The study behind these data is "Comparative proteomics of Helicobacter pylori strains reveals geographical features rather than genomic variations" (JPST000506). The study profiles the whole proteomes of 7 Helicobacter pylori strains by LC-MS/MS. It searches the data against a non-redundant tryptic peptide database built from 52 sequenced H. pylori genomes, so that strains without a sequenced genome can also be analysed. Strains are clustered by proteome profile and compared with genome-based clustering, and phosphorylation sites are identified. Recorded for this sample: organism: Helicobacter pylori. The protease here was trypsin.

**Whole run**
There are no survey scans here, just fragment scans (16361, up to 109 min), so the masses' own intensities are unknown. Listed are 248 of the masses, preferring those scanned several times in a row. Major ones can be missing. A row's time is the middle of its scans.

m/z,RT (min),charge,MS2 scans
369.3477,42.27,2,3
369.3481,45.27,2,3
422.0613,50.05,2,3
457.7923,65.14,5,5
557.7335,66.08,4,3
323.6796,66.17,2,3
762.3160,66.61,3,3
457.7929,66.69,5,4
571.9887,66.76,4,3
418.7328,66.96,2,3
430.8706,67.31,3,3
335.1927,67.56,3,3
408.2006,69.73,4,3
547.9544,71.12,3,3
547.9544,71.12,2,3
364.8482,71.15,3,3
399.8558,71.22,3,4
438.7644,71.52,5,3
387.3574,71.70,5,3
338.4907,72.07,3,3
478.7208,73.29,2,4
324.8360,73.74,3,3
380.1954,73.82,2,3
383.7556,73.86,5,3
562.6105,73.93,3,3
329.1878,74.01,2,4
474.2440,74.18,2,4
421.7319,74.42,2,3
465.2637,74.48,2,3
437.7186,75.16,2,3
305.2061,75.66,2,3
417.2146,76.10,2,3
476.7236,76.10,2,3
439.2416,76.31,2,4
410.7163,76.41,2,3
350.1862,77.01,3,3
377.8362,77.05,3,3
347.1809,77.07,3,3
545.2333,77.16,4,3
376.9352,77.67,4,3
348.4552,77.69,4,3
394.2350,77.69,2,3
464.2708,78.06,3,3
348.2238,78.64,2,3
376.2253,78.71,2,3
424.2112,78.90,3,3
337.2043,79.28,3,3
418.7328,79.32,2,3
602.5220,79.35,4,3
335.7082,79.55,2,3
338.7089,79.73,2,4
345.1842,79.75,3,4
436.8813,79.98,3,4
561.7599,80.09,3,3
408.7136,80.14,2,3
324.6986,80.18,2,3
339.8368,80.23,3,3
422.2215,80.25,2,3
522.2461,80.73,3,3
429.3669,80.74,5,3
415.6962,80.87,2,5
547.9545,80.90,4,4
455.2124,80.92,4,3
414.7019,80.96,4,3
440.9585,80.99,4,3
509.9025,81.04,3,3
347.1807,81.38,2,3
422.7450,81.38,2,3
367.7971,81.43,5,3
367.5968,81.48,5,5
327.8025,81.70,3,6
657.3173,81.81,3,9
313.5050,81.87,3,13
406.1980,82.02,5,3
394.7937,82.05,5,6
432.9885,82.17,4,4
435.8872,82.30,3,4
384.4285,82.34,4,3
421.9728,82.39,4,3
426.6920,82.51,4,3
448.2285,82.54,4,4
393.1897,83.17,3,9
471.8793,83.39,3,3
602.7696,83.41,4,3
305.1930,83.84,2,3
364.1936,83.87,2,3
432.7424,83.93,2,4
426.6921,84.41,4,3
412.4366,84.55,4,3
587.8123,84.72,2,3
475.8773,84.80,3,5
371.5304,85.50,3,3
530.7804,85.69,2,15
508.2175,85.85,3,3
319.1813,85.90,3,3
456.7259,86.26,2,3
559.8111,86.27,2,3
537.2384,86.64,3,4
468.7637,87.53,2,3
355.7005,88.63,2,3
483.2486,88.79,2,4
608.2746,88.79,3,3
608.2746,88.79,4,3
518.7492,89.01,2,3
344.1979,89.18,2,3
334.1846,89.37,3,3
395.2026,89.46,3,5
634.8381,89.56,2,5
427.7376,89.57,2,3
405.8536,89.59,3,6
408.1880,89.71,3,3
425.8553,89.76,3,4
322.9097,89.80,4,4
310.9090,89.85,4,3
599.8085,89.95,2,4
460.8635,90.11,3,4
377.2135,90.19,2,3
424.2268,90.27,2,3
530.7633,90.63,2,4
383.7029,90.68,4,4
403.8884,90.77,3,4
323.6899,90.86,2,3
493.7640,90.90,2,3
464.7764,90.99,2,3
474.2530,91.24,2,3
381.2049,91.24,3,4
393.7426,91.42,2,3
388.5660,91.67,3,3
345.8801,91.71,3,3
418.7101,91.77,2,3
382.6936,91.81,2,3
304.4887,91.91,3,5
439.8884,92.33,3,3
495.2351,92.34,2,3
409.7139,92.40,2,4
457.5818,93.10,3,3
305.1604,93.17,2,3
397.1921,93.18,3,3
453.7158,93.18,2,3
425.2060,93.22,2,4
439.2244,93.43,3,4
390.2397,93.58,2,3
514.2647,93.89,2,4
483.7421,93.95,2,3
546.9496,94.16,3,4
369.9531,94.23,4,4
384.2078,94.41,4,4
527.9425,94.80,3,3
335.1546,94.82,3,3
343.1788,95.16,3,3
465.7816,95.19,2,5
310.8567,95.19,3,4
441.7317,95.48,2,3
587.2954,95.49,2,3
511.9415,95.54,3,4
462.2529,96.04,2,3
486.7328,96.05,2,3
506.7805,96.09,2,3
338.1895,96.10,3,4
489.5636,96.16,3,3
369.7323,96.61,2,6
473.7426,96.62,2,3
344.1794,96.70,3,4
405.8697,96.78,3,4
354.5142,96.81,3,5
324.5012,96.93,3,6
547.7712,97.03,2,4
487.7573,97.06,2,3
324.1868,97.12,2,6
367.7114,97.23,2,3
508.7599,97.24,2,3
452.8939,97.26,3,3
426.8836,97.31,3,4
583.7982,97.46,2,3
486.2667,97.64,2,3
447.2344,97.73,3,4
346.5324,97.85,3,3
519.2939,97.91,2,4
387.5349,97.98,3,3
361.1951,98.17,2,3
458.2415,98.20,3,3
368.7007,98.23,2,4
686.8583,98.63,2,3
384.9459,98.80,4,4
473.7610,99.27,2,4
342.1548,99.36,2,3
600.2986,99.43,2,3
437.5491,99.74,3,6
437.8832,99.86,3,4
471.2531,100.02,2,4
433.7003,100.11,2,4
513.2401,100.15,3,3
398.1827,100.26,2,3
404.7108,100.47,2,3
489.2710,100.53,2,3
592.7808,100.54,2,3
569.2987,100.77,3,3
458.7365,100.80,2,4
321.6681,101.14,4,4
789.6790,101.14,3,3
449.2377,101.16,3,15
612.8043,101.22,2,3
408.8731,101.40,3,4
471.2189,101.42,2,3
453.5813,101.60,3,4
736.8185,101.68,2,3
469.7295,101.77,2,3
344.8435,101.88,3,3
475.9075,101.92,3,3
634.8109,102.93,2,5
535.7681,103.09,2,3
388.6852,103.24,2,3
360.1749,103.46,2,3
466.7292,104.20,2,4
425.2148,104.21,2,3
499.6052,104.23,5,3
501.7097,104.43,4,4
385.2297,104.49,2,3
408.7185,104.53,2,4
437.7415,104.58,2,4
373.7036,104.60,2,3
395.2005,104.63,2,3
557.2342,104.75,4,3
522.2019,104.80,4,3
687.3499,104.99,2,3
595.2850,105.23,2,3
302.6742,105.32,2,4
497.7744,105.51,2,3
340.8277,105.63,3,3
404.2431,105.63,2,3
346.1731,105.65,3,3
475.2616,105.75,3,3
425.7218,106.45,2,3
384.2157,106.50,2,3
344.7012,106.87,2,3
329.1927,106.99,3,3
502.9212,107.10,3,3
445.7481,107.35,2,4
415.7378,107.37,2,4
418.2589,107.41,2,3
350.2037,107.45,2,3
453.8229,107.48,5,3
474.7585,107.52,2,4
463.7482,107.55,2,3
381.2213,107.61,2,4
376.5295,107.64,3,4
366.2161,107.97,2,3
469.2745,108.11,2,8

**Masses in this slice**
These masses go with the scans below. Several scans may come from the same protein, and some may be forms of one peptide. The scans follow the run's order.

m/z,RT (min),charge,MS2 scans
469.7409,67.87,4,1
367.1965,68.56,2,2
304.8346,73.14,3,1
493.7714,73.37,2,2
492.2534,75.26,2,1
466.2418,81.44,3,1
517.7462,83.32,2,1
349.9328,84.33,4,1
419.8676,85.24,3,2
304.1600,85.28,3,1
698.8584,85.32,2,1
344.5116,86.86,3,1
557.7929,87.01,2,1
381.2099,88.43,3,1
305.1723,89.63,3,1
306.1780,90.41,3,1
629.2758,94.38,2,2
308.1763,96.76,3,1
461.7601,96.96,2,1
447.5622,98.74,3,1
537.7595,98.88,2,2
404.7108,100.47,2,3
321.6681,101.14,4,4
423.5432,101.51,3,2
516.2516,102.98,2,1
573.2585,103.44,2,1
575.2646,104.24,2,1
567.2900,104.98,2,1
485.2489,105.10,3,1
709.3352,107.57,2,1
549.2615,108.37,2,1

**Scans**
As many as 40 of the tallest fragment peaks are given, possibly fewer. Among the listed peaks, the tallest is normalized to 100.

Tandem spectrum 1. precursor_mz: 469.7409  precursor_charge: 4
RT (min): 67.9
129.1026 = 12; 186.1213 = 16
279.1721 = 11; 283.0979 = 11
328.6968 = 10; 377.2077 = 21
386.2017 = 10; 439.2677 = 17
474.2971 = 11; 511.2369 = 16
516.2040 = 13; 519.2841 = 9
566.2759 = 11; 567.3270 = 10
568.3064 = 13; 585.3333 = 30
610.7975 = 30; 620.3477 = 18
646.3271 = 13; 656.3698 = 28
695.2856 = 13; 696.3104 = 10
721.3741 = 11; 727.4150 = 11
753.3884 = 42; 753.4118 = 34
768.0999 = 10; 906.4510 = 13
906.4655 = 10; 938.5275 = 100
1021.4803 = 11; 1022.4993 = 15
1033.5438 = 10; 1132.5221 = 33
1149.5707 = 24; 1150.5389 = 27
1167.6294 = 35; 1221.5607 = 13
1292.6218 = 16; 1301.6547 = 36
Peptide call: [Carbamidomethyl]-VKATQAAQDGQTTESRK (prob. 40%); alternatively VK[Carbamidomethyl]ATQAAQDGQTTESRK (prob. 30%)
Same sequence; the site is what is uncertain.
Protein: Flagellin A (flaA, P0A0S1), if the peptide is right
Ions assigned, taking the likeliest candidate: 129.1026 -> a1, 439.2677 -> b4-H2O, 519.2841 -> y4, 566.2759 -> y10-H2O^2, 567.3270 -> b5-H2O, 568.3064 -> b5-NH3, 585.3333 -> b5, 610.7975 -> y11^2, 620.3477 -> y5, 646.3271 -> y12^2, 656.3698 -> b6, 721.3741 -> y6, 727.4150 -> b7, 906.4655 -> y8, 1021.4803 -> y9, 1132.5221 -> y10-NH3, 1149.5707 -> y10

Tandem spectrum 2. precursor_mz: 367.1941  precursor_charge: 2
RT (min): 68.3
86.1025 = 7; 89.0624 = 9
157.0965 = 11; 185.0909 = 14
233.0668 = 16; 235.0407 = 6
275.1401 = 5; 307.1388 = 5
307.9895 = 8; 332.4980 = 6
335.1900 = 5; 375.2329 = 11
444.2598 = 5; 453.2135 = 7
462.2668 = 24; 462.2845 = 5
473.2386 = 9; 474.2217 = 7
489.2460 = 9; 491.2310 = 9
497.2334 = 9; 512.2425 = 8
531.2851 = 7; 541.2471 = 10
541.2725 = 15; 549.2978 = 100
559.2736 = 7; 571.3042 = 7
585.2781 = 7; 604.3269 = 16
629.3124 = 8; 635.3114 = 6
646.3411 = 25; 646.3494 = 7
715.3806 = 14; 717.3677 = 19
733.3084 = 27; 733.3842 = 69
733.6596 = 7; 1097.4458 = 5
Peptide call: SPSSISR (prob. 99%)
Protein: Acriflavin resistance protein (B0X41_04870, A0AB36KC38)
Ions assigned: 157.0965 -> a2, 185.0909 -> b2, 375.2329 -> y3, 444.2598 -> y4-H2O, 462.2668 -> y4, 531.2851 -> y5-H2O, 549.2978 -> y5, 559.2736 -> b6, 646.3494 -> y6, 733.3842 -> parent

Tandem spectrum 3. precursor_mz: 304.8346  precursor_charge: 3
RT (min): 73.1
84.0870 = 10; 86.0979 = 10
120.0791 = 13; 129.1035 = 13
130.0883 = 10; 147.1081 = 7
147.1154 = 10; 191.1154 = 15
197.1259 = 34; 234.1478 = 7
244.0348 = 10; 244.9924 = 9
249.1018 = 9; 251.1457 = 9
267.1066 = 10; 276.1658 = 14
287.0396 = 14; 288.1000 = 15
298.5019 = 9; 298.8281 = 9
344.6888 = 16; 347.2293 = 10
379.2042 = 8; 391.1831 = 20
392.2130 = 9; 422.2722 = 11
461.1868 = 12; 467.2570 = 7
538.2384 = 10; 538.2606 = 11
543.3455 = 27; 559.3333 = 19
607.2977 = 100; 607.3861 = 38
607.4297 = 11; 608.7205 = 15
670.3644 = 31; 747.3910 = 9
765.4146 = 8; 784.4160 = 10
Peptide call: [Gln->pyro-Glu]-QLEHFKK (prob. 98%)
Protein: Catalase (katA, Q9ZKX5)
Ions assigned: 86.0979 -> immonium L/I, 120.0791 -> immonium F, 129.1035 -> y1-H2O, 130.0883 -> y1-NH3, 147.1154 -> y1, 197.1259 -> a2, 298.8281 -> parent-H2O^3, 344.6888 -> y5^2, 422.2722 -> y3, 559.3333 -> y4, 670.3644 -> y5-H2O

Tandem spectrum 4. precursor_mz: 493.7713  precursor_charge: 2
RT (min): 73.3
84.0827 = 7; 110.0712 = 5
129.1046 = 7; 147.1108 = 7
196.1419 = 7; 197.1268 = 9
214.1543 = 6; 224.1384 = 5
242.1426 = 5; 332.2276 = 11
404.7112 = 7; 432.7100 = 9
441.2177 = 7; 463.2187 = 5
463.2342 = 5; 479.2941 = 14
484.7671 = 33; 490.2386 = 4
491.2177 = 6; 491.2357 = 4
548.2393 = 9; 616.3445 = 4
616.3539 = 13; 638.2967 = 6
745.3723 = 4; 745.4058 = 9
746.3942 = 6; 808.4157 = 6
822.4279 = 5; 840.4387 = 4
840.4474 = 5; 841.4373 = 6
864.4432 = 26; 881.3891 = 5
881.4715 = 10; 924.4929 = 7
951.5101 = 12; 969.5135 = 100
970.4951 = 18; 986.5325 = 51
Peptide call: QLEHFK[Carbamidomethyl]K (prob. 90%)
Protein: Catalase (katA, Q9ZKX5)
Ions assigned: 110.0712 -> immonium H, 147.1108 -> y1, 214.1543 -> a2, 224.1384 -> b2-H2O, 332.2276 -> y2, 479.2941 -> y3, 484.7671 -> parent-H2O^2, 490.2386 -> b4-H2O, 491.2177 -> b4-NH3, 616.3539 -> y4, 638.2967 -> b5-NH3, 745.4058 -> y5, 822.4279 -> b6-H2O, 840.4387 -> b6, 986.5325 -> parent

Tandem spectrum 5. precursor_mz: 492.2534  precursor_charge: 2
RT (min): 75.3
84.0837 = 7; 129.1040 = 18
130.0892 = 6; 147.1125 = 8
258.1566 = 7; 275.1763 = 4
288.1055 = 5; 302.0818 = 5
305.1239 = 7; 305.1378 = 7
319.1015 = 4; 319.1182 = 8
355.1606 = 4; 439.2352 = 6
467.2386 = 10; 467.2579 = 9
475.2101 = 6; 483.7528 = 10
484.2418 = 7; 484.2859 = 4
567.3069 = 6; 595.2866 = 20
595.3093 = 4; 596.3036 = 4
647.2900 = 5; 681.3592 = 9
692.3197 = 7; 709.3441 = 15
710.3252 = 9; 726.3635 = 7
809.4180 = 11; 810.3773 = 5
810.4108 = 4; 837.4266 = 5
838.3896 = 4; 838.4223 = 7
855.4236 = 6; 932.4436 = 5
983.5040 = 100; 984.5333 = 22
Peptide call: RFYQNQK (prob. 90%)
Protein: Acriflavin resistance protein (B0X41_04870, A0AB36KC38)
Ions assigned: 129.1040 -> y1-H2O, 147.1125 -> y1, 275.1763 -> y2, 467.2386 -> b3, 483.7528 -> parent-NH3^2, 567.3069 -> a4, 595.3093 -> b4, 692.3197 -> b5-NH3, 709.3441 -> b5, 810.3773 -> y6-NH3, 983.5040 -> parent

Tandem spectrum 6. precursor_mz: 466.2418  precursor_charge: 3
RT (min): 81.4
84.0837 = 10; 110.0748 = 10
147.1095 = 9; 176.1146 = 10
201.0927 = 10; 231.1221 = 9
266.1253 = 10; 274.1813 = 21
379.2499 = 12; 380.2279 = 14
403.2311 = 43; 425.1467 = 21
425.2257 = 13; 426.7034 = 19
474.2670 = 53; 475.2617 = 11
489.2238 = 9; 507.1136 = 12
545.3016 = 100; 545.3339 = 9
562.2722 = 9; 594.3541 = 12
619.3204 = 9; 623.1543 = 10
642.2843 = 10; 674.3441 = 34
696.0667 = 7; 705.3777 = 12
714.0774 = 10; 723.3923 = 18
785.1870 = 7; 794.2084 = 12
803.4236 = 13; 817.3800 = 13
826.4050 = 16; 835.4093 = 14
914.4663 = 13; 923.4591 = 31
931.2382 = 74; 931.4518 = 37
Peptide call: KHLTNEEAAEVR (prob. 99%)
Protein: Catalase (katA, Q9ZKX5)
Ions assigned: 379.2499 -> b3, 403.2311 -> y3, 474.2670 -> y4, 545.3016 -> y5, 562.2722 -> b10^2, 674.3441 -> y6, 705.3777 -> b6-H2O, 723.3923 -> b6, 835.4093 -> b7-NH3, 923.4591 -> b8

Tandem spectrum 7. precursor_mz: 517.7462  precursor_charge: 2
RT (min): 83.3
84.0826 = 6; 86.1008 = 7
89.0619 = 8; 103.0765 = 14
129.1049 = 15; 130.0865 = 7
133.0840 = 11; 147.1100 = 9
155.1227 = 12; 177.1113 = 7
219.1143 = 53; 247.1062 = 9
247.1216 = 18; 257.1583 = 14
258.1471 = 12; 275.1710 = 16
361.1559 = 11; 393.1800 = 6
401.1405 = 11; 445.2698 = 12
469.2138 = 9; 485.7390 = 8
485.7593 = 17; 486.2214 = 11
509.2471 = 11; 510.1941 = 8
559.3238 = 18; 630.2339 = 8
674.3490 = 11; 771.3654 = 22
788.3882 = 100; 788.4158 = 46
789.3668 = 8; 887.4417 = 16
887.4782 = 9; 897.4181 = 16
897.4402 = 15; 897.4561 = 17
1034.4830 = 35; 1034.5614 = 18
Peptide call: M[Oxidation]VNDNGLQK (prob. 99%)
Protein: Outer membrane protein (RGC63_00775, A0AAW9KQN2)
Ions assigned: 130.0865 -> y1-NH3, 147.1100 -> y1, 219.1143 -> a2, 247.1062 -> b2, 257.1583 -> y2-H2O, 258.1471 -> y2-NH3, 275.1710 -> y2, 361.1559 -> b3, 401.1405 -> internal NDNG, 445.2698 -> y4, 509.2471 -> parent-NH3^2, 559.3238 -> y5, 674.3490 -> y6, 771.3654 -> y7-NH3, 788.3882 -> y7, 887.4417 -> y8

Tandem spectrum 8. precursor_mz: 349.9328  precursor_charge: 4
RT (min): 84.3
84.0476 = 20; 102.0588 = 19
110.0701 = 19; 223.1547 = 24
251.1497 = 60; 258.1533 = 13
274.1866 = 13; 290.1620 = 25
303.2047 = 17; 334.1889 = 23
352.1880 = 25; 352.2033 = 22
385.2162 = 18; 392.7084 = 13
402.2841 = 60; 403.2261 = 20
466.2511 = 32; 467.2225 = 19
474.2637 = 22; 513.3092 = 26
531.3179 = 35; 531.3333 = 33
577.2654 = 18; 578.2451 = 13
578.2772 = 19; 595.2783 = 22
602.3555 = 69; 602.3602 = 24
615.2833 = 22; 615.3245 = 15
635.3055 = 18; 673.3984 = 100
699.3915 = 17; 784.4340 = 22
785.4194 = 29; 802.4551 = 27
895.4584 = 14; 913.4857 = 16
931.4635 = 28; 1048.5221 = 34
Peptide call: HLTNEEAAEVRK (prob. 99%)
Protein: Catalase (katA, Q9ZKX5)
Ions assigned: 110.0701 -> immonium H, 223.1547 -> a2, 251.1497 -> b2, 334.1889 -> b3-H2O, 352.2033 -> b3, 385.2162 -> internal EVR, 402.2841 -> y3, 466.2511 -> y8^2, 513.3092 -> y4-H2O, 531.3179 -> y4, 577.2654 -> b5-H2O, 595.2783 -> b5, 602.3602 -> y5, 673.3984 -> y6, 784.4340 -> y7-H2O, 785.4194 -> y7-NH3, 802.4551 -> y7, 913.4857 -> y8-H2O

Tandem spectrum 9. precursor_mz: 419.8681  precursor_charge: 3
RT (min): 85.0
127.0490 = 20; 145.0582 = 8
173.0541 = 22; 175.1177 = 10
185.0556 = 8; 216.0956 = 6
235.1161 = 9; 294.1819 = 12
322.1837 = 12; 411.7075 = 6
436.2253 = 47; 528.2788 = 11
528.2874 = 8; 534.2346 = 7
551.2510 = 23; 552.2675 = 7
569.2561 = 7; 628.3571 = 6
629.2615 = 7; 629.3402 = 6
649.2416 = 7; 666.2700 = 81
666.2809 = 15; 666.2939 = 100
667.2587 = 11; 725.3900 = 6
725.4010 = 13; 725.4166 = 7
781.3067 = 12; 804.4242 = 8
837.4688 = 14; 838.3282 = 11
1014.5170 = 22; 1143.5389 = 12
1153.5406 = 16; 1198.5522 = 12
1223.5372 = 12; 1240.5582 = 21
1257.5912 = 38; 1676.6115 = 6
Peptide call: NENRDTPHFK (prob. 90%)
Protein: TolC family protein (AM496_06450, A0ABD4B4D6)
Ions assigned: 216.0956 -> a2, 294.1819 -> y2, 528.2874 -> y4, 629.2615 -> b5, 629.3402 -> y5, 1014.5170 -> y8, 1143.5389 -> y9, 1257.5912 -> parent

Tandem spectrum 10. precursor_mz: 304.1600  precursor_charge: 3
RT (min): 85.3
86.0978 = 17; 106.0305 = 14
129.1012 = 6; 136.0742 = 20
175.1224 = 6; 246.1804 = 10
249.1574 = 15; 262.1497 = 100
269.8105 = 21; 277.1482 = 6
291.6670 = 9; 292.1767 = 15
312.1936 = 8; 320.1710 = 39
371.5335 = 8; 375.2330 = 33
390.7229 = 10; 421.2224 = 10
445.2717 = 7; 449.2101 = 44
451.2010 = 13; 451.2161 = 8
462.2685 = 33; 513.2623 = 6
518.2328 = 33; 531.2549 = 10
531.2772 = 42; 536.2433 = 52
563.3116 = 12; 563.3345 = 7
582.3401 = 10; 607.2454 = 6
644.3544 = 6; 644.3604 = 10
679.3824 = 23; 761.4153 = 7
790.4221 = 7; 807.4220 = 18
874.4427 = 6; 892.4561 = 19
Peptide call: RYESLSR (prob. 98%)
Protein: Sialidase (HGK51_02725, A0ABD7CBP9)
Ions assigned: 86.0978 -> immonium L/I, 136.0742 -> immonium Y, 262.1497 -> y2, 292.1767 -> a2, 320.1710 -> b2, 375.2330 -> y3, 421.2224 -> a3, 449.2101 -> b3, 462.2685 -> y4, 518.2328 -> b4-H2O, 536.2433 -> b4

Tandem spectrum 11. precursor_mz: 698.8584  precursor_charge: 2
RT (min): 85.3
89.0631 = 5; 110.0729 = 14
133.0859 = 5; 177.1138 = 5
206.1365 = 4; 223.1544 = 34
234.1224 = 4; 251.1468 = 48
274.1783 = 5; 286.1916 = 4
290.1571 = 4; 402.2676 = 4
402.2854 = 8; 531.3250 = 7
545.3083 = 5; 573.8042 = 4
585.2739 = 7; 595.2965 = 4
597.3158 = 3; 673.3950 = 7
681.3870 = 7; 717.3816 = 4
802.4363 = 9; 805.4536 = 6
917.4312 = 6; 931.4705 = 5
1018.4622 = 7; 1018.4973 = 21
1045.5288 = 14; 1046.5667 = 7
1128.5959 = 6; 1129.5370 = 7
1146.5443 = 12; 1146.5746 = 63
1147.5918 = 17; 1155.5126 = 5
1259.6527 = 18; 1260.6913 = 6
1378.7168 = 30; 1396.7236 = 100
Same neutral mass as scan 8, at another charge. Recurring here: that scan's b2, y3, y4, y6 and y7.
Peptide call: HLTNEEAAEVRK (prob. 99%)
Protein: Catalase (katA, Q9ZKX5)
Ions assigned: 110.0729 -> immonium H, 223.1544 -> a2, 251.1468 -> b2, 286.1916 -> y2-NH3, 402.2854 -> y3, 531.3250 -> y4, 673.3950 -> y6, 802.4363 -> y7, 931.4705 -> y8, 1045.5288 -> y9, 1129.5370 -> y10-NH3, 1146.5746 -> y10, 1259.6527 -> y11

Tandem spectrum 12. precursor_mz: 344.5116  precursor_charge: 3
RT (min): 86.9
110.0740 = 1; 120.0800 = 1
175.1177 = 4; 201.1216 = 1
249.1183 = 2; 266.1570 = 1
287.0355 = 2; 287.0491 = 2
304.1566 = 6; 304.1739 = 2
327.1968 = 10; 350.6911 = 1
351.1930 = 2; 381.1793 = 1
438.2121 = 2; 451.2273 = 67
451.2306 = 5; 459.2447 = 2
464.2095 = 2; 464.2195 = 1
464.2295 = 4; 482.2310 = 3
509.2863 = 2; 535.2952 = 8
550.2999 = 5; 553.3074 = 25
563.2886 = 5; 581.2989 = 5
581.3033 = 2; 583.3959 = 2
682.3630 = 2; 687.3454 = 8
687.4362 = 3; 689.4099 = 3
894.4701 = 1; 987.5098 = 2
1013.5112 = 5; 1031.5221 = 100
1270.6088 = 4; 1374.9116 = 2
Peptide call: HKDTVFER (prob. 90%)
Protein: Arginine--tRNA ligase (argS, A0AAE7AN45)
Ions assigned: 110.0740 -> immonium H, 120.0800 -> immonium F, 175.1177 -> y1, 266.1570 -> b2, 304.1566 -> y2, 451.2306 -> y3, 464.2295 -> b4-H2O, 482.2310 -> b4, 550.2999 -> y4, 553.3074 -> a5, 563.2886 -> b5-H2O, 581.3033 -> b5, 894.4701 -> y7, 1031.5221 -> parent

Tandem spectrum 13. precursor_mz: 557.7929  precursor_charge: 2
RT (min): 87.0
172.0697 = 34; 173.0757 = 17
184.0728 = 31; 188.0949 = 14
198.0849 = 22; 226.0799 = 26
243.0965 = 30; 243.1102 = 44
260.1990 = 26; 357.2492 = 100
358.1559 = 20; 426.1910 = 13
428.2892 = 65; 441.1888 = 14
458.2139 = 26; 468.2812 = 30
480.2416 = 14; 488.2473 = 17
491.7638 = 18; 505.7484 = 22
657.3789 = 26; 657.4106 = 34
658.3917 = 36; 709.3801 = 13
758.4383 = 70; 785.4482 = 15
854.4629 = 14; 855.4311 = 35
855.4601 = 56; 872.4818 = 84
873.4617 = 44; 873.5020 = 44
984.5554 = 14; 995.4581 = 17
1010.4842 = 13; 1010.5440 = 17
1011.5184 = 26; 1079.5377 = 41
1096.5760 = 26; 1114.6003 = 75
Peptide call: NGANTTQAPLK (prob. 99%)
Protein: Outer membrane protein (BB451_03790, A0AB73QQH9)
Ions assigned: 172.0697 -> b2, 226.0799 -> b3-NH3, 243.1102 -> b3, 260.1990 -> y2, 357.2492 -> y3, 428.2892 -> y4, 491.7638 -> y10-H2O^2, 758.4383 -> y7, 854.4629 -> y8-H2O, 855.4601 -> y8-NH3, 872.4818 -> y8

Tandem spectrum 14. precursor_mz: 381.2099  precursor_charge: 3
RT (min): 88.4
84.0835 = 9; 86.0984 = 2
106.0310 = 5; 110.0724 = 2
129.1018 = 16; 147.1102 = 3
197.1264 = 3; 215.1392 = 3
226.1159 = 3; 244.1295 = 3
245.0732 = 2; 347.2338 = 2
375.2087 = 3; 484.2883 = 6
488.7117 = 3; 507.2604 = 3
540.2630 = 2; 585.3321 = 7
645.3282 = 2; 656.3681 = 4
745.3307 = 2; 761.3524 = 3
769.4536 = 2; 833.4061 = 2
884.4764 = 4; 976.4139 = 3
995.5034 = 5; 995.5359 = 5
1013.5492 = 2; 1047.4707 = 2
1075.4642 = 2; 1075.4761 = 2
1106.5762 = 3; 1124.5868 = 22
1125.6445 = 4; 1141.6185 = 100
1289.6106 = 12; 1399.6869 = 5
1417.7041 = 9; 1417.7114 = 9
Peptide call: KEDLATHSLK (prob. 99%)
Protein: tRNA-specific 2-thiouridylase MnmA (mnmA, Q9ZJQ0)
Ions assigned: 86.0984 -> immonium L/I, 110.0724 -> immonium H, 129.1018 -> y1-H2O, 147.1102 -> y1, 347.2338 -> y3, 375.2087 -> parent-H2O^3, 484.2883 -> y4, 507.2604 -> y9^2, 540.2630 -> b5-NH3, 585.3321 -> y5, 656.3681 -> y6, 769.4536 -> y7, 884.4764 -> y8, 995.5034 -> b9, 1141.6185 -> parent

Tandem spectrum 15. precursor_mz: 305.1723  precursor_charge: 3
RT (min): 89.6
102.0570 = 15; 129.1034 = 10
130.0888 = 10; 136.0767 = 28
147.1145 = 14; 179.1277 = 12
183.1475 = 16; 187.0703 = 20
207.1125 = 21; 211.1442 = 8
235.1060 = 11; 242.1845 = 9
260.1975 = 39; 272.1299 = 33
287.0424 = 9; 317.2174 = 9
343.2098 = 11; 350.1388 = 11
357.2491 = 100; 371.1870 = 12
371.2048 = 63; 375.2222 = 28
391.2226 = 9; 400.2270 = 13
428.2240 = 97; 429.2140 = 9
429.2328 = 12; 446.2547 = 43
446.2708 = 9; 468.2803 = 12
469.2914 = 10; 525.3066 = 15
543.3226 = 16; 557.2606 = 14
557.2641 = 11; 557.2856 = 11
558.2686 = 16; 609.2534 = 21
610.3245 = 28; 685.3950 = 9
Peptide call: RDVGEPLK (prob. 99%)
Protein: Disulfide bond formation protein B (HGK51_02920, A0ABD7CBW6)
Ions assigned: 129.1034 -> y1-H2O, 130.0888 -> y1-NH3, 147.1145 -> y1, 179.1277 -> y3^2, 183.1475 -> internal PL-CO, 187.0703 -> internal GE, 211.1442 -> internal PL, 242.1845 -> y2-H2O, 260.1975 -> y2, 272.1299 -> b2, 343.2098 -> a3, 357.2491 -> y3, 371.2048 -> b3, 400.2270 -> a4, 428.2240 -> b4, 468.2803 -> y4-H2O, 525.3066 -> y5-H2O, 543.3226 -> y5, 557.2641 -> b5

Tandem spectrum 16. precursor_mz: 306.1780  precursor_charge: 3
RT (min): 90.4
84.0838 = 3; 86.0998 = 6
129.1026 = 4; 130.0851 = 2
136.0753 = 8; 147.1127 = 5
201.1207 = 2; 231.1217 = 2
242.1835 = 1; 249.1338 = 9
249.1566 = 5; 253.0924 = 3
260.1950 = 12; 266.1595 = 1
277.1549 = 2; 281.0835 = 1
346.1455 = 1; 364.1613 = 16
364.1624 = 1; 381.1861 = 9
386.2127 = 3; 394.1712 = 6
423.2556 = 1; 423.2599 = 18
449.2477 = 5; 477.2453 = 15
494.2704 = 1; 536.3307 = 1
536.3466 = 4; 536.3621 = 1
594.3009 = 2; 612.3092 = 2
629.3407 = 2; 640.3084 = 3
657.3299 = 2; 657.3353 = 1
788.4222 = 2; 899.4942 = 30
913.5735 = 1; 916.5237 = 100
Peptide call: KHDLYIK (prob. 99%)
Protein: tRNA-specific 2-thiouridylase MnmA (mnmA, Q9ZJQ0)
Ions assigned: 129.1026 -> y1-H2O, 130.0851 -> y1-NH3, 136.0753 -> immonium Y, 147.1127 -> y1, 242.1835 -> y2-H2O, 249.1338 -> b2-NH3, 260.1950 -> y2, 266.1595 -> b2, 364.1613 -> b3-NH3, 381.1861 -> b3, 423.2599 -> y3, 477.2453 -> b4-NH3, 494.2704 -> b4, 536.3466 -> y4, 629.3407 -> a5, 640.3084 -> b5-NH3, 657.3353 -> b5, 788.4222 -> y6, 916.5237 -> parent

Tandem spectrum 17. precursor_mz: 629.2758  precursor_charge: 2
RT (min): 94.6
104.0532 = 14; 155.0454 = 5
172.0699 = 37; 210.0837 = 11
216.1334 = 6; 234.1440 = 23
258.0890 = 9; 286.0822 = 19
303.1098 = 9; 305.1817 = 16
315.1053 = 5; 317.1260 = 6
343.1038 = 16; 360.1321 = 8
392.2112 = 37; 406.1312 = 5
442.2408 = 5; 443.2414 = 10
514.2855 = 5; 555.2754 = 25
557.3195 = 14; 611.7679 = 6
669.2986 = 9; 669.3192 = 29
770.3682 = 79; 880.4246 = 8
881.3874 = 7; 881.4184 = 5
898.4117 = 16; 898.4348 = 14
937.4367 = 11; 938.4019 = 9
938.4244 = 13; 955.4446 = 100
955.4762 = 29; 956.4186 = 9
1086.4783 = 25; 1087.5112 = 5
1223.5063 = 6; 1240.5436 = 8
Peptide call: GNMGQTNYSASK (prob. 99%)
Protein: 3-oxoacyl-[acyl-carrier-protein] reductase (BB451_05060, A0AB73QD14)
Ions assigned: 104.0532 -> immonium M, 155.0454 -> b2-NH3, 172.0699 -> b2, 216.1334 -> y2-H2O, 234.1440 -> y2, 286.0822 -> b3-NH3, 303.1098 -> b3, 305.1817 -> y3, 317.1260 -> internal MGQ, 343.1038 -> b4-NH3, 360.1321 -> b4, 392.2112 -> y4, 555.2754 -> y5, 669.3192 -> y6, 770.3682 -> y7, 880.4246 -> y8-H2O, 881.3874 -> y8-NH3, 898.4348 -> y8, 937.4367 -> y9-H2O, 938.4244 -> y9-NH3, 955.4446 -> y9, 1086.4783 -> y10

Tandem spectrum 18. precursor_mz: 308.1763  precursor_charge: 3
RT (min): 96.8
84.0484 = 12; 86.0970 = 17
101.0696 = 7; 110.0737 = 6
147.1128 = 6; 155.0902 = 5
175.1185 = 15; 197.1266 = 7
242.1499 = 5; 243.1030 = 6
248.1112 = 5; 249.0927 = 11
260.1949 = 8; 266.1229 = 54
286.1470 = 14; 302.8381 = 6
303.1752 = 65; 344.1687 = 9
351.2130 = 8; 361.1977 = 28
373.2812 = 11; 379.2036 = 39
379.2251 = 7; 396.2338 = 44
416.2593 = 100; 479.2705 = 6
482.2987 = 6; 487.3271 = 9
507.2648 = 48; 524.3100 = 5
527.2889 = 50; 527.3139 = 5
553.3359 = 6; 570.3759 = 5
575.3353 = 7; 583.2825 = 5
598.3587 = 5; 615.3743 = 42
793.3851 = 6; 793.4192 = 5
Peptide call: HQLQLQR (prob. 98%)
Protein: Uncharacterized protein (C2R92_04120, A0A083YG95)
Ions assigned: 86.0970 -> immonium L/I, 101.0696 -> immonium Q, 175.1185 -> y1, 242.1499 -> internal QL, 248.1112 -> b2-H2O, 266.1229 -> b2, 286.1470 -> y2-NH3, 303.1752 -> y2, 351.2130 -> a3, 361.1977 -> b3-H2O, 379.2036 -> b3, 416.2593 -> y3, 479.2705 -> a4, 507.2648 -> b4, 527.2889 -> y4-NH3

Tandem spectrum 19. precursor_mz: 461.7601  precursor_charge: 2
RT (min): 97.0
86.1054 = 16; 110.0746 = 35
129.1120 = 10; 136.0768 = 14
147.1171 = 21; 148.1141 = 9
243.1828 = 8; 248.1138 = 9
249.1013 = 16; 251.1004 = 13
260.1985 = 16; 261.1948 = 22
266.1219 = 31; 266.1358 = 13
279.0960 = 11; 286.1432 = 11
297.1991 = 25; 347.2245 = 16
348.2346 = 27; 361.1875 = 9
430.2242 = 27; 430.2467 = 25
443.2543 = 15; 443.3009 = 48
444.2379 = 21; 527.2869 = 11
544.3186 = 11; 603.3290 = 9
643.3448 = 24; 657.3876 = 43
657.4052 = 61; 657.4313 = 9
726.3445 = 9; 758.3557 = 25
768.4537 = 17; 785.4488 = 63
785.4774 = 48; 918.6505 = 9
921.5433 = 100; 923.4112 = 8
Peptide call: HQLQLQR (prob. 95%)
Protein: Uncharacterized protein (C2R92_04120, A0A083YG95)
Ions assigned: 129.1120 -> immonium R, 248.1138 -> b2-H2O, 249.1013 -> b2-NH3, 266.1219 -> b2, 527.2869 -> y4-NH3, 544.3186 -> y4, 603.3290 -> b5-NH3, 657.4052 -> y5, 785.4488 -> y6

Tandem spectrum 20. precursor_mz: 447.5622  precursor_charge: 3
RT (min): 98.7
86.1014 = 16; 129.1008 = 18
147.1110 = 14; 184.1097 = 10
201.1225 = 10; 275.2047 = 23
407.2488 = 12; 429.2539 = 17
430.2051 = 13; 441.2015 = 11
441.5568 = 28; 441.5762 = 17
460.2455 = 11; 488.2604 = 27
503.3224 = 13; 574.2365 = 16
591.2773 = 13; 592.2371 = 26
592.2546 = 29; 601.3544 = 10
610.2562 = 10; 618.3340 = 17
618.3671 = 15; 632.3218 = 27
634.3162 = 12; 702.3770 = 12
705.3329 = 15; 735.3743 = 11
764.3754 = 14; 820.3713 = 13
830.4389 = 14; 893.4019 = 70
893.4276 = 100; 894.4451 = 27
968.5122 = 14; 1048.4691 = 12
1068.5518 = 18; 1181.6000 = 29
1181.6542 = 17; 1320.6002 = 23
Peptide call: [Carbamidomethyl]-EQHASLDLDKK (prob. 40%); alternatively EQH[Carbamidomethyl]ASLDLDKK (prob. 20%); alternatively E[Carbamidomethyl]QHASLDLDKK (prob. 5%)
Same sequence; the site is what is uncertain.
Protein: Large ribosomal subunit protein bL9 (rplI, P56035) (or a close relative), if the peptide is right
Ions assigned, taking the likeliest candidate: 129.1008 -> y1-H2O, 147.1110 -> y1, 275.2047 -> y2, 441.5568 -> parent-H2O^3, 503.3224 -> y4, 592.2546 -> b5-H2O, 610.2562 -> b5, 618.3340 -> y5, 705.3329 -> b6-H2O, 820.3713 -> b7-H2O, 1048.4691 -> b9-H2O

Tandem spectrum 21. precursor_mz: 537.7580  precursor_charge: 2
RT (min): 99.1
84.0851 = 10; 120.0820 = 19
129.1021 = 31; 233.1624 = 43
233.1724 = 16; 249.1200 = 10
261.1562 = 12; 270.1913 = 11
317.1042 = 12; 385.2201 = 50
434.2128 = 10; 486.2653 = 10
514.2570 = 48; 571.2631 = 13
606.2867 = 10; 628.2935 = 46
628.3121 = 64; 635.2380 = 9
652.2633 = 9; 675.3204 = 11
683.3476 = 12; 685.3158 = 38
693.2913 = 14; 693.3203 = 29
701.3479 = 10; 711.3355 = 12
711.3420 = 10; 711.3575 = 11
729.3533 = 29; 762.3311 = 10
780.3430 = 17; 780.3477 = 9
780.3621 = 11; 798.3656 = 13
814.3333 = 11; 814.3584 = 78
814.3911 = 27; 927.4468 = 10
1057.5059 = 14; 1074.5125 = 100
Peptide call: FIENHC[Carbamidomethyl]VR (prob. 95%)
Protein: 6-carboxy-5,6,7,8-tetrahydropterin synthase (HK440_05260, A0AAE7DU03)
Ions assigned: 120.0820 -> immonium F, 233.1624 -> a2, 261.1562 -> b2, 434.2128 -> y3, 571.2631 -> y4, 685.3158 -> y5, 814.3584 -> y6, 927.4468 -> y7, 1074.5125 -> parent

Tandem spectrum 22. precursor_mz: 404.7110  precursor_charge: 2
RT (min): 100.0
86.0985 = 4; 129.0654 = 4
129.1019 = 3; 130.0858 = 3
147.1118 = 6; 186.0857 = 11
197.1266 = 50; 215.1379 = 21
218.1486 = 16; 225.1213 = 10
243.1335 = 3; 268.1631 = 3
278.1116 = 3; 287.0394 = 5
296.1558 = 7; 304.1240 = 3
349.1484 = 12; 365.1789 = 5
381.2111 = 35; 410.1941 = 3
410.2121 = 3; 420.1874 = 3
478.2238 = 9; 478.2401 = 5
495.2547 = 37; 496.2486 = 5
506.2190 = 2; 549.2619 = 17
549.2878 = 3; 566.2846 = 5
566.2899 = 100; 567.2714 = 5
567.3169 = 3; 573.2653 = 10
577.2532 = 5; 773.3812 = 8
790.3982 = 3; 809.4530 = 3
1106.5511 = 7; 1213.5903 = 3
Peptide call: EIANYAK (prob. 95%)
Protein: Outer membrane protein (RGC63_00775, A0AAW9KQN2)
Ions assigned: 129.1019 -> y1-H2O, 130.0858 -> y1-NH3, 147.1118 -> y1, 186.0857 -> internal AN, 215.1379 -> a2, 218.1486 -> y2, 225.1213 -> b2-H2O, 243.1335 -> b2, 278.1116 -> internal NY, 296.1558 -> b3-H2O, 349.1484 -> internal ANY, 381.2111 -> y3, 420.1874 -> internal ANYA, 478.2238 -> y4-NH3, 495.2547 -> y4, 549.2619 -> y5-NH3, 566.2899 -> y5, 573.2653 -> b5-H2O

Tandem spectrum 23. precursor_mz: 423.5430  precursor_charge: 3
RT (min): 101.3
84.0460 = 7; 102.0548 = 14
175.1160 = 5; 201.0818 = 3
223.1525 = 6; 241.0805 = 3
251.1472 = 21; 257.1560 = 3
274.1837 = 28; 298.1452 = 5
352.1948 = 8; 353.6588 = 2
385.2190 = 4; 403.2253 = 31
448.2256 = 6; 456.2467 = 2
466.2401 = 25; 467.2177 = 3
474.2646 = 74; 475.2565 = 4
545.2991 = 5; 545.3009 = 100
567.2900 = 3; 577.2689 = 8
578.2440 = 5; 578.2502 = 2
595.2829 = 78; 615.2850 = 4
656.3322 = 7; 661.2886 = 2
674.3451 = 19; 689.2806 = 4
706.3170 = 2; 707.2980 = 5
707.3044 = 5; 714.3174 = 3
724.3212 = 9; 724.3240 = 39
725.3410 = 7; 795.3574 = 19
Relative to scan 8, the neutral mass is about 128.09 Da lighter. Shared peaks include scan 8's b2, b3 and b5. Shifted by that mass: scan 8's y3 to 274.1837 (y2 here), y4 to 403.2253 (y3 here), y5 to 474.2646 (y4 here), y6 to 545.3009 (y5 here), y7 to 674.3451 (y6 here).
Peptide call: HLTNEEAAEVR (prob. 99%)
Protein: Catalase (katA, Q9ZKX5)
Ions assigned: 102.0548 -> immonium E, 175.1160 -> y1, 223.1525 -> a2, 251.1472 -> b2, 257.1560 -> y2-NH3, 274.1837 -> y2, 298.1452 -> b5^2, 352.1948 -> b3, 353.6588 -> b6-H2O^2, 385.2190 -> y3-H2O, 403.2253 -> y3, 448.2256 -> b4-H2O, 456.2467 -> y4-H2O, 466.2401 -> b4, 474.2646 -> y4, 545.3009 -> y5, 577.2689 -> b5-H2O, 578.2502 -> b5-NH3, 595.2829 -> b5, 656.3322 -> y6-H2O, 674.3451 -> y6, 706.3170 -> b6-H2O, 707.2980 -> b6-NH3, 724.3240 -> b6, 795.3574 -> b7

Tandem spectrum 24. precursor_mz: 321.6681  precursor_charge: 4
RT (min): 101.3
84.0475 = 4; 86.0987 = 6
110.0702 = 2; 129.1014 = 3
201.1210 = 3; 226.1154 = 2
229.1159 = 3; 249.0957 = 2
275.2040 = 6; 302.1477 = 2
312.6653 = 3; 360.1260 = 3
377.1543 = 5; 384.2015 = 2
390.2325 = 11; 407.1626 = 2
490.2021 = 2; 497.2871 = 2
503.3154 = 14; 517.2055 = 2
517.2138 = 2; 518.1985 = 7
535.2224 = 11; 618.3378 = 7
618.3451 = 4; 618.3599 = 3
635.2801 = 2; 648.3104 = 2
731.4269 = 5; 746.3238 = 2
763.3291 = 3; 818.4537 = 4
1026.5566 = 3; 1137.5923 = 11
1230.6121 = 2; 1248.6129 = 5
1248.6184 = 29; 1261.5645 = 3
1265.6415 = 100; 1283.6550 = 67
Peptide call: EQHASLDLDKK (prob. 99%)
Protein: Large ribosomal subunit protein bL9 (rplI, P56035) (or a close relative)
Ions assigned: 86.0987 -> immonium L/I, 110.0702 -> immonium H, 129.1014 -> y1-H2O, 275.2040 -> y2, 377.1543 -> b3-H2O, 390.2325 -> y3, 503.3154 -> y4, 535.2224 -> b5-H2O, 618.3451 -> y5, 648.3104 -> b6-H2O, 731.4269 -> y6, 763.3291 -> b7-H2O, 818.4537 -> y7, 1026.5566 -> y9, 1137.5923 -> y10-NH3, 1283.6550 -> parent

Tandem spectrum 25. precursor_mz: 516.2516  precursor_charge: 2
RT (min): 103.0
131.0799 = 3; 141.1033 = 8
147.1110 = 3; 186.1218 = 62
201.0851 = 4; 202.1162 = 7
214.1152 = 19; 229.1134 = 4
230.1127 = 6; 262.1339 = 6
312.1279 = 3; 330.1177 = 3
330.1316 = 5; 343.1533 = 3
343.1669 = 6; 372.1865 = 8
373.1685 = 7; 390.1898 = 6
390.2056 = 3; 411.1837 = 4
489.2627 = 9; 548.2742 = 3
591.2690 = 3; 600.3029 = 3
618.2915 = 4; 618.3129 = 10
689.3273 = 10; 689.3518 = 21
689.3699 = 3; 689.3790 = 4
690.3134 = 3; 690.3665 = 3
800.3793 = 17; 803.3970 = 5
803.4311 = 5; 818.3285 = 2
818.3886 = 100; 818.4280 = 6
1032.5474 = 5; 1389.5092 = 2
Peptide call: [Carbamidomethyl]-GVEAEVQDK (prob. 65%)
Protein: Plasmid stabilization protein (HGK51_04210, A0ABD7CD56), if the peptide is right
Ions assigned: 147.1110 -> y1, 186.1218 -> a2, 214.1152 -> b2, 330.1316 -> internal EAE, 343.1669 -> b3, 372.1865 -> y3-H2O, 373.1685 -> y3-NH3, 390.2056 -> y3, 489.2627 -> y4, 600.3029 -> y5-H2O, 618.3129 -> y5, 689.3518 -> y6, 800.3793 -> y7-H2O, 818.3886 -> y7

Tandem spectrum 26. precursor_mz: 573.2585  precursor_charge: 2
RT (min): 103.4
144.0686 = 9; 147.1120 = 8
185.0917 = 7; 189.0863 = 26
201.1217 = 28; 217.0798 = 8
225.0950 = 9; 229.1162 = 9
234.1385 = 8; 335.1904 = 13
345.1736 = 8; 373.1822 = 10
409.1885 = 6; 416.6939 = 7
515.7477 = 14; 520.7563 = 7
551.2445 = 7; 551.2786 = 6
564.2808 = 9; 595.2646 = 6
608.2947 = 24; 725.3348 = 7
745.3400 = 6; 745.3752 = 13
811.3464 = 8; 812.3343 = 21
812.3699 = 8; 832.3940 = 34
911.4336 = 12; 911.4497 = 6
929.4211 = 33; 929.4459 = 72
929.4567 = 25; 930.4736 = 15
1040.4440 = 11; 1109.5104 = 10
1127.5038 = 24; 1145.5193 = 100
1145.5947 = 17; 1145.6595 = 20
Peptide call: DTPSHSWTSK (prob. 99%)
Protein: YifB family Mg chelatase-like AAA ATPase (RGC53_02545, A0AAW8XEB4)
Ions assigned: 147.1120 -> y1, 189.0863 -> a2, 217.0798 -> b2, 335.1904 -> y3, 373.1822 -> y6^2, 416.6939 -> y7^2, 515.7477 -> y9^2, 608.2947 -> y5, 745.3752 -> y6, 811.3464 -> b7, 832.3940 -> y7, 911.4336 -> y8-H2O, 929.4459 -> y8, 1145.5193 -> parent

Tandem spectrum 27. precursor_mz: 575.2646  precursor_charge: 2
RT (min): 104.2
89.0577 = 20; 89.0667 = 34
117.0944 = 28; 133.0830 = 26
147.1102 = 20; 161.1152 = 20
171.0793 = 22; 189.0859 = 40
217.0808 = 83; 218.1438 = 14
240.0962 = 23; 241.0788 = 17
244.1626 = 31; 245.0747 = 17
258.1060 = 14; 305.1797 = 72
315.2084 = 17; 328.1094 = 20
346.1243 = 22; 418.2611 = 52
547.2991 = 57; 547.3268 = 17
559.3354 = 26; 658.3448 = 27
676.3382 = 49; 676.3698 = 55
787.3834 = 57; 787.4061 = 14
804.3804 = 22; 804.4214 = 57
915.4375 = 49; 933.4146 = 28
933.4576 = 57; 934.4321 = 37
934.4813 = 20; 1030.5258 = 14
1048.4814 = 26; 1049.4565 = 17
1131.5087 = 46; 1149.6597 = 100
Peptide call: TDEQEELSAK (prob. 99%)
Protein: Thioredoxin (trxA, A0A293UZF4)
Ions assigned: 147.1102 -> y1, 189.0859 -> a2, 217.0808 -> b2, 240.0962 -> internal EQ-H2O, 245.0747 -> internal DE, 258.1060 -> internal EQ, 305.1797 -> y3, 328.1094 -> b3-H2O, 346.1243 -> b3, 418.2611 -> y4, 547.2991 -> y5, 658.3448 -> y6-H2O, 676.3382 -> y6, 787.3834 -> y7-NH3, 804.4214 -> y7, 915.4375 -> y8-H2O, 933.4576 -> y8, 1048.4814 -> y9

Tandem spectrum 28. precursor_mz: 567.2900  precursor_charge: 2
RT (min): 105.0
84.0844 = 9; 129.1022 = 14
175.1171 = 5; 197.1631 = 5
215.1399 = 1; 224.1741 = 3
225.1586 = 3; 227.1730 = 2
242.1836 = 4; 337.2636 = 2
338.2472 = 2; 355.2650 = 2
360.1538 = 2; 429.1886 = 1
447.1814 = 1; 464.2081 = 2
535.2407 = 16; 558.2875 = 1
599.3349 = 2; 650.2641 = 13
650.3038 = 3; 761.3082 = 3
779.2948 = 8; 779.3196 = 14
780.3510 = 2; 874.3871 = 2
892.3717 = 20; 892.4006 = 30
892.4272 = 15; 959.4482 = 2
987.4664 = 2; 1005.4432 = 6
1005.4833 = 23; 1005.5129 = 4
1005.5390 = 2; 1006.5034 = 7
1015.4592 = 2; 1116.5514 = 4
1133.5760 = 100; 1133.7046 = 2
Peptide call: KLLEDASSDR (prob. 99%)
Protein: ATP synthase epsilon chain (atpC, P56084)
Ions assigned: 175.1171 -> y1, 224.1741 -> b2-H2O, 225.1586 -> b2-NH3, 242.1836 -> b2, 337.2636 -> b3-H2O, 338.2472 -> b3-NH3, 355.2650 -> b3, 360.1538 -> y3-NH3, 447.1814 -> y4-NH3, 464.2081 -> y4, 535.2407 -> y5, 558.2875 -> parent-H2O^2, 599.3349 -> b5, 650.2641 -> y6, 761.3082 -> y7-H2O, 779.3196 -> y7, 874.3871 -> y8-H2O, 892.4006 -> y8, 959.4482 -> b9, 987.4664 -> y9-H2O, 1005.4833 -> y9, 1133.5760 -> parent

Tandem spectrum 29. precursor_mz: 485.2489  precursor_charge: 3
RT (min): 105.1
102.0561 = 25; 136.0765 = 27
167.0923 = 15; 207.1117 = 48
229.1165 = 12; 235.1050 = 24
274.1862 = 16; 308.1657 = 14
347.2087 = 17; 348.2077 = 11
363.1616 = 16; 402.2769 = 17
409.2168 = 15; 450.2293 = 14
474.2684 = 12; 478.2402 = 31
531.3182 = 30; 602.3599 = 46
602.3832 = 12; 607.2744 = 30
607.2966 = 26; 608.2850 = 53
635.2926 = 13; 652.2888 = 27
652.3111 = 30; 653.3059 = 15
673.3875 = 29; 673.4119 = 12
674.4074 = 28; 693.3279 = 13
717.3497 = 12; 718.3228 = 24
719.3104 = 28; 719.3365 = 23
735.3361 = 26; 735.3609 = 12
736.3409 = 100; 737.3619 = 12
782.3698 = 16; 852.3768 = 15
Peptide call: H[Carbamidomethyl]LTNEEAAEVRK (prob. 40%); alternatively [Carbamidomethyl]-HLTNEEAAEVRK (prob. 30%)
Same sequence; the site is what is uncertain.
Protein: Catalase (katA, Q9ZKX5), if the peptide is right
Ions assigned, taking the likeliest candidate: 167.0923 -> a1, 308.1657 -> b2, 402.2769 -> y3, 409.2168 -> b3, 531.3182 -> y4, 602.3599 -> y5, 652.3111 -> b5, 673.3875 -> y6, 852.3768 -> b7

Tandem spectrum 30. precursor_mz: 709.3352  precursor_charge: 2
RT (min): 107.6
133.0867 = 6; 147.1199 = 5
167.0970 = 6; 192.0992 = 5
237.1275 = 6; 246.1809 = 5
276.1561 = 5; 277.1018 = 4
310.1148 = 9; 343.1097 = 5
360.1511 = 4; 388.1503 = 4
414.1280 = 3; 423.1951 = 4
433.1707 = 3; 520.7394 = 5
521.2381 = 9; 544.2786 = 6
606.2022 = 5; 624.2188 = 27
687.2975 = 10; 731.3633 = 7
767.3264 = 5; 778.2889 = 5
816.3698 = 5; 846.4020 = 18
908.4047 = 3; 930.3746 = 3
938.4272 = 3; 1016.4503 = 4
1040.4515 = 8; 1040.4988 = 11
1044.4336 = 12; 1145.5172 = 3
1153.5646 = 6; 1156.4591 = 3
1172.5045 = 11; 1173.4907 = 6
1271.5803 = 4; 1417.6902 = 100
Peptide call: YTIH[Carbamidomethyl]DENNQVK (prob. 75%)
Protein: Small ribosomal subunit protein uS17 (rpsQ, P66449), if the peptide is right
Ions assigned: 237.1275 -> a2, 246.1809 -> y2, 423.1951 -> internal IH[Carbamidomethyl]D, 520.7394 -> y8^2, 687.2975 -> b5, 731.3633 -> y6, 846.4020 -> y7, 1044.4336 -> b8, 1153.5646 -> y9, 1172.5045 -> b9, 1271.5803 -> b10

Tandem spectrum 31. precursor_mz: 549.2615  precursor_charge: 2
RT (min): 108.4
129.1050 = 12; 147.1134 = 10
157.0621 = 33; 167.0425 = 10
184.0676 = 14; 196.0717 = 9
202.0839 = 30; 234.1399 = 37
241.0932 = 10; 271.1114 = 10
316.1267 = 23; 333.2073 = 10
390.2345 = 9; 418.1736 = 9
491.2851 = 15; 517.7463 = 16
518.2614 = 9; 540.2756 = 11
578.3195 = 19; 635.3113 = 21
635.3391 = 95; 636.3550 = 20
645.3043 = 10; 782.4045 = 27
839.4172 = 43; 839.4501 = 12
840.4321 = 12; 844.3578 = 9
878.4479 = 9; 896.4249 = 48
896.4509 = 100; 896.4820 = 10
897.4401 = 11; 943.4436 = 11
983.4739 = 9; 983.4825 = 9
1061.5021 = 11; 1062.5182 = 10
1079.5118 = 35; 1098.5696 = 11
Peptide call: [Carbamidomethyl]-GSGGFGSTGVSK (prob. 85%)
Protein: Deoxyuridine 5'-triphosphate nucleotidohydrolase (dut, O25536)
Ions assigned: 147.1134 -> y1, 202.0839 -> b2, 241.0932 -> b3-H2O, 316.1267 -> b4, 390.2345 -> y4, 491.2851 -> y5, 578.3195 -> y6, 635.3391 -> y7, 782.4045 -> y8, 839.4172 -> y9, 878.4479 -> y10-H2O, 896.4509 -> y10, 983.4825 -> y11

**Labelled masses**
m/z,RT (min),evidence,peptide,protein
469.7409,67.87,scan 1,[Carbamidomethyl]-VKATQAAQDGQTTESRK (only a guess),"flaA, if the peptide is right"
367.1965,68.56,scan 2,SPSSISR,Acriflavin resistance protein (A0AB36KC38)
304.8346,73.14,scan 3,[Gln->pyro-Glu]-QLEHFKK,katA
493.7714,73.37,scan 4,QLEHFK[Carbamidomethyl]K,katA
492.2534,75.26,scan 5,RFYQNQK,Acriflavin resistance protein (A0AB36KC38)
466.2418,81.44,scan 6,KHLTNEEAAEVR,katA
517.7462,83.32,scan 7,M[Oxidation]VNDNGLQK,Outer membrane protein (A0AAW9KQN2)
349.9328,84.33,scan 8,HLTNEEAAEVRK,katA
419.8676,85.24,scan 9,NENRDTPHFK,TolC family protein (A0ABD4B4D6)
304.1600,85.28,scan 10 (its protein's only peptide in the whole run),RYESLSR,Sialidase (A0ABD7CBP9) (rests on one peptide)
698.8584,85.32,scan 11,HLTNEEAAEVRK,katA
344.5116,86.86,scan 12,HKDTVFER,argS
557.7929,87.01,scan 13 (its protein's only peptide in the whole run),NGANTTQAPLK,Outer membrane protein (A0AB73QQH9) (rests on one peptide)
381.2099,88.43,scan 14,KEDLATHSLK,mnmA
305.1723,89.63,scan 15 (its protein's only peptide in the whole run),RDVGEPLK,Disulfide bond formation protein B (A0ABD7CBW6) (rests on one peptide)
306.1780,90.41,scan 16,KHDLYIK,mnmA
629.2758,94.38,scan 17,GNMGQTNYSASK,3-oxoacyl-[acyl-carrier-protein] reductase (A0AB73QD14)
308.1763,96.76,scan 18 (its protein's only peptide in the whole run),HQLQLQR,Uncharacterized protein (A0A083YG95) (rests on one peptide)
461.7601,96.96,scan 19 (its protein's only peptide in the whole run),HQLQLQR,Uncharacterized protein (A0A083YG95) (rests on one peptide)
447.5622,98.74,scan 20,[Carbamidomethyl]-EQHASLDLDKK (only a guess),"rplI (or a close relative), if the peptide is right"
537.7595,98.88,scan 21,FIENHC[Carbamidomethyl]VR,"6-carboxy-5,6,7,8-tetrahydropterin synthase (A0AAE7DU03)"
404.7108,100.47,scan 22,EIANYAK,Outer membrane protein (A0AAW9KQN2)
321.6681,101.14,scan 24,EQHASLDLDKK,rplI (or a close relative)
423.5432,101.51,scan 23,HLTNEEAAEVR,katA
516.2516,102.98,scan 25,[Carbamidomethyl]-GVEAEVQDK (uncertain),"Plasmid stabilization protein (A0ABD7CD56), if the peptide is right"
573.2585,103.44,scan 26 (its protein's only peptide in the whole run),DTPSHSWTSK,YifB family Mg chelatase-like AAA ATPase (A0AAW8XEB4) (rests on one peptide)
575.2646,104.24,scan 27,TDEQEELSAK,trxA
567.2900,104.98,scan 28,KLLEDASSDR,atpC
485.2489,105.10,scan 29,H[Carbamidomethyl]LTNEEAAEVRK (only a guess),"katA, if the peptide is right"
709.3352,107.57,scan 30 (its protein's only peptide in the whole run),YTIH[Carbamidomethyl]DENNQVK (uncertain),"rpsQ, if the peptide is right (rests on one peptide)"
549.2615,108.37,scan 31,[Carbamidomethyl]-GSGGFGSTGVSK,dut

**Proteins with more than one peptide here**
- Scans 2 and 5: 2 peptides of Acriflavin resistance protein (B0X41_04870, A0AB36KC38). These scans cover residues 791-797 and 1019-1025 of its 1028 residues.
- Scans 3, 4, 6, 8, 11 and 23: 4 peptides of Catalase (katA, Q9ZKX5). These scans cover residues 224-236 and 464-470 of its 505 residues. Scan 29 may belong here too.
- Scans 7 and 22: 2 peptides of Outer membrane protein (RGC63_00775, A0AAW9KQN2). These scans cover residues 39-47 and 170-176 of its 248 residues.
- Scans 14 and 16: 2 peptides of tRNA-specific 2-thiouridylase MnmA (mnmA, Q9ZJQ0). These scans cover residues 40-46 and 264-273 of its 342 residues.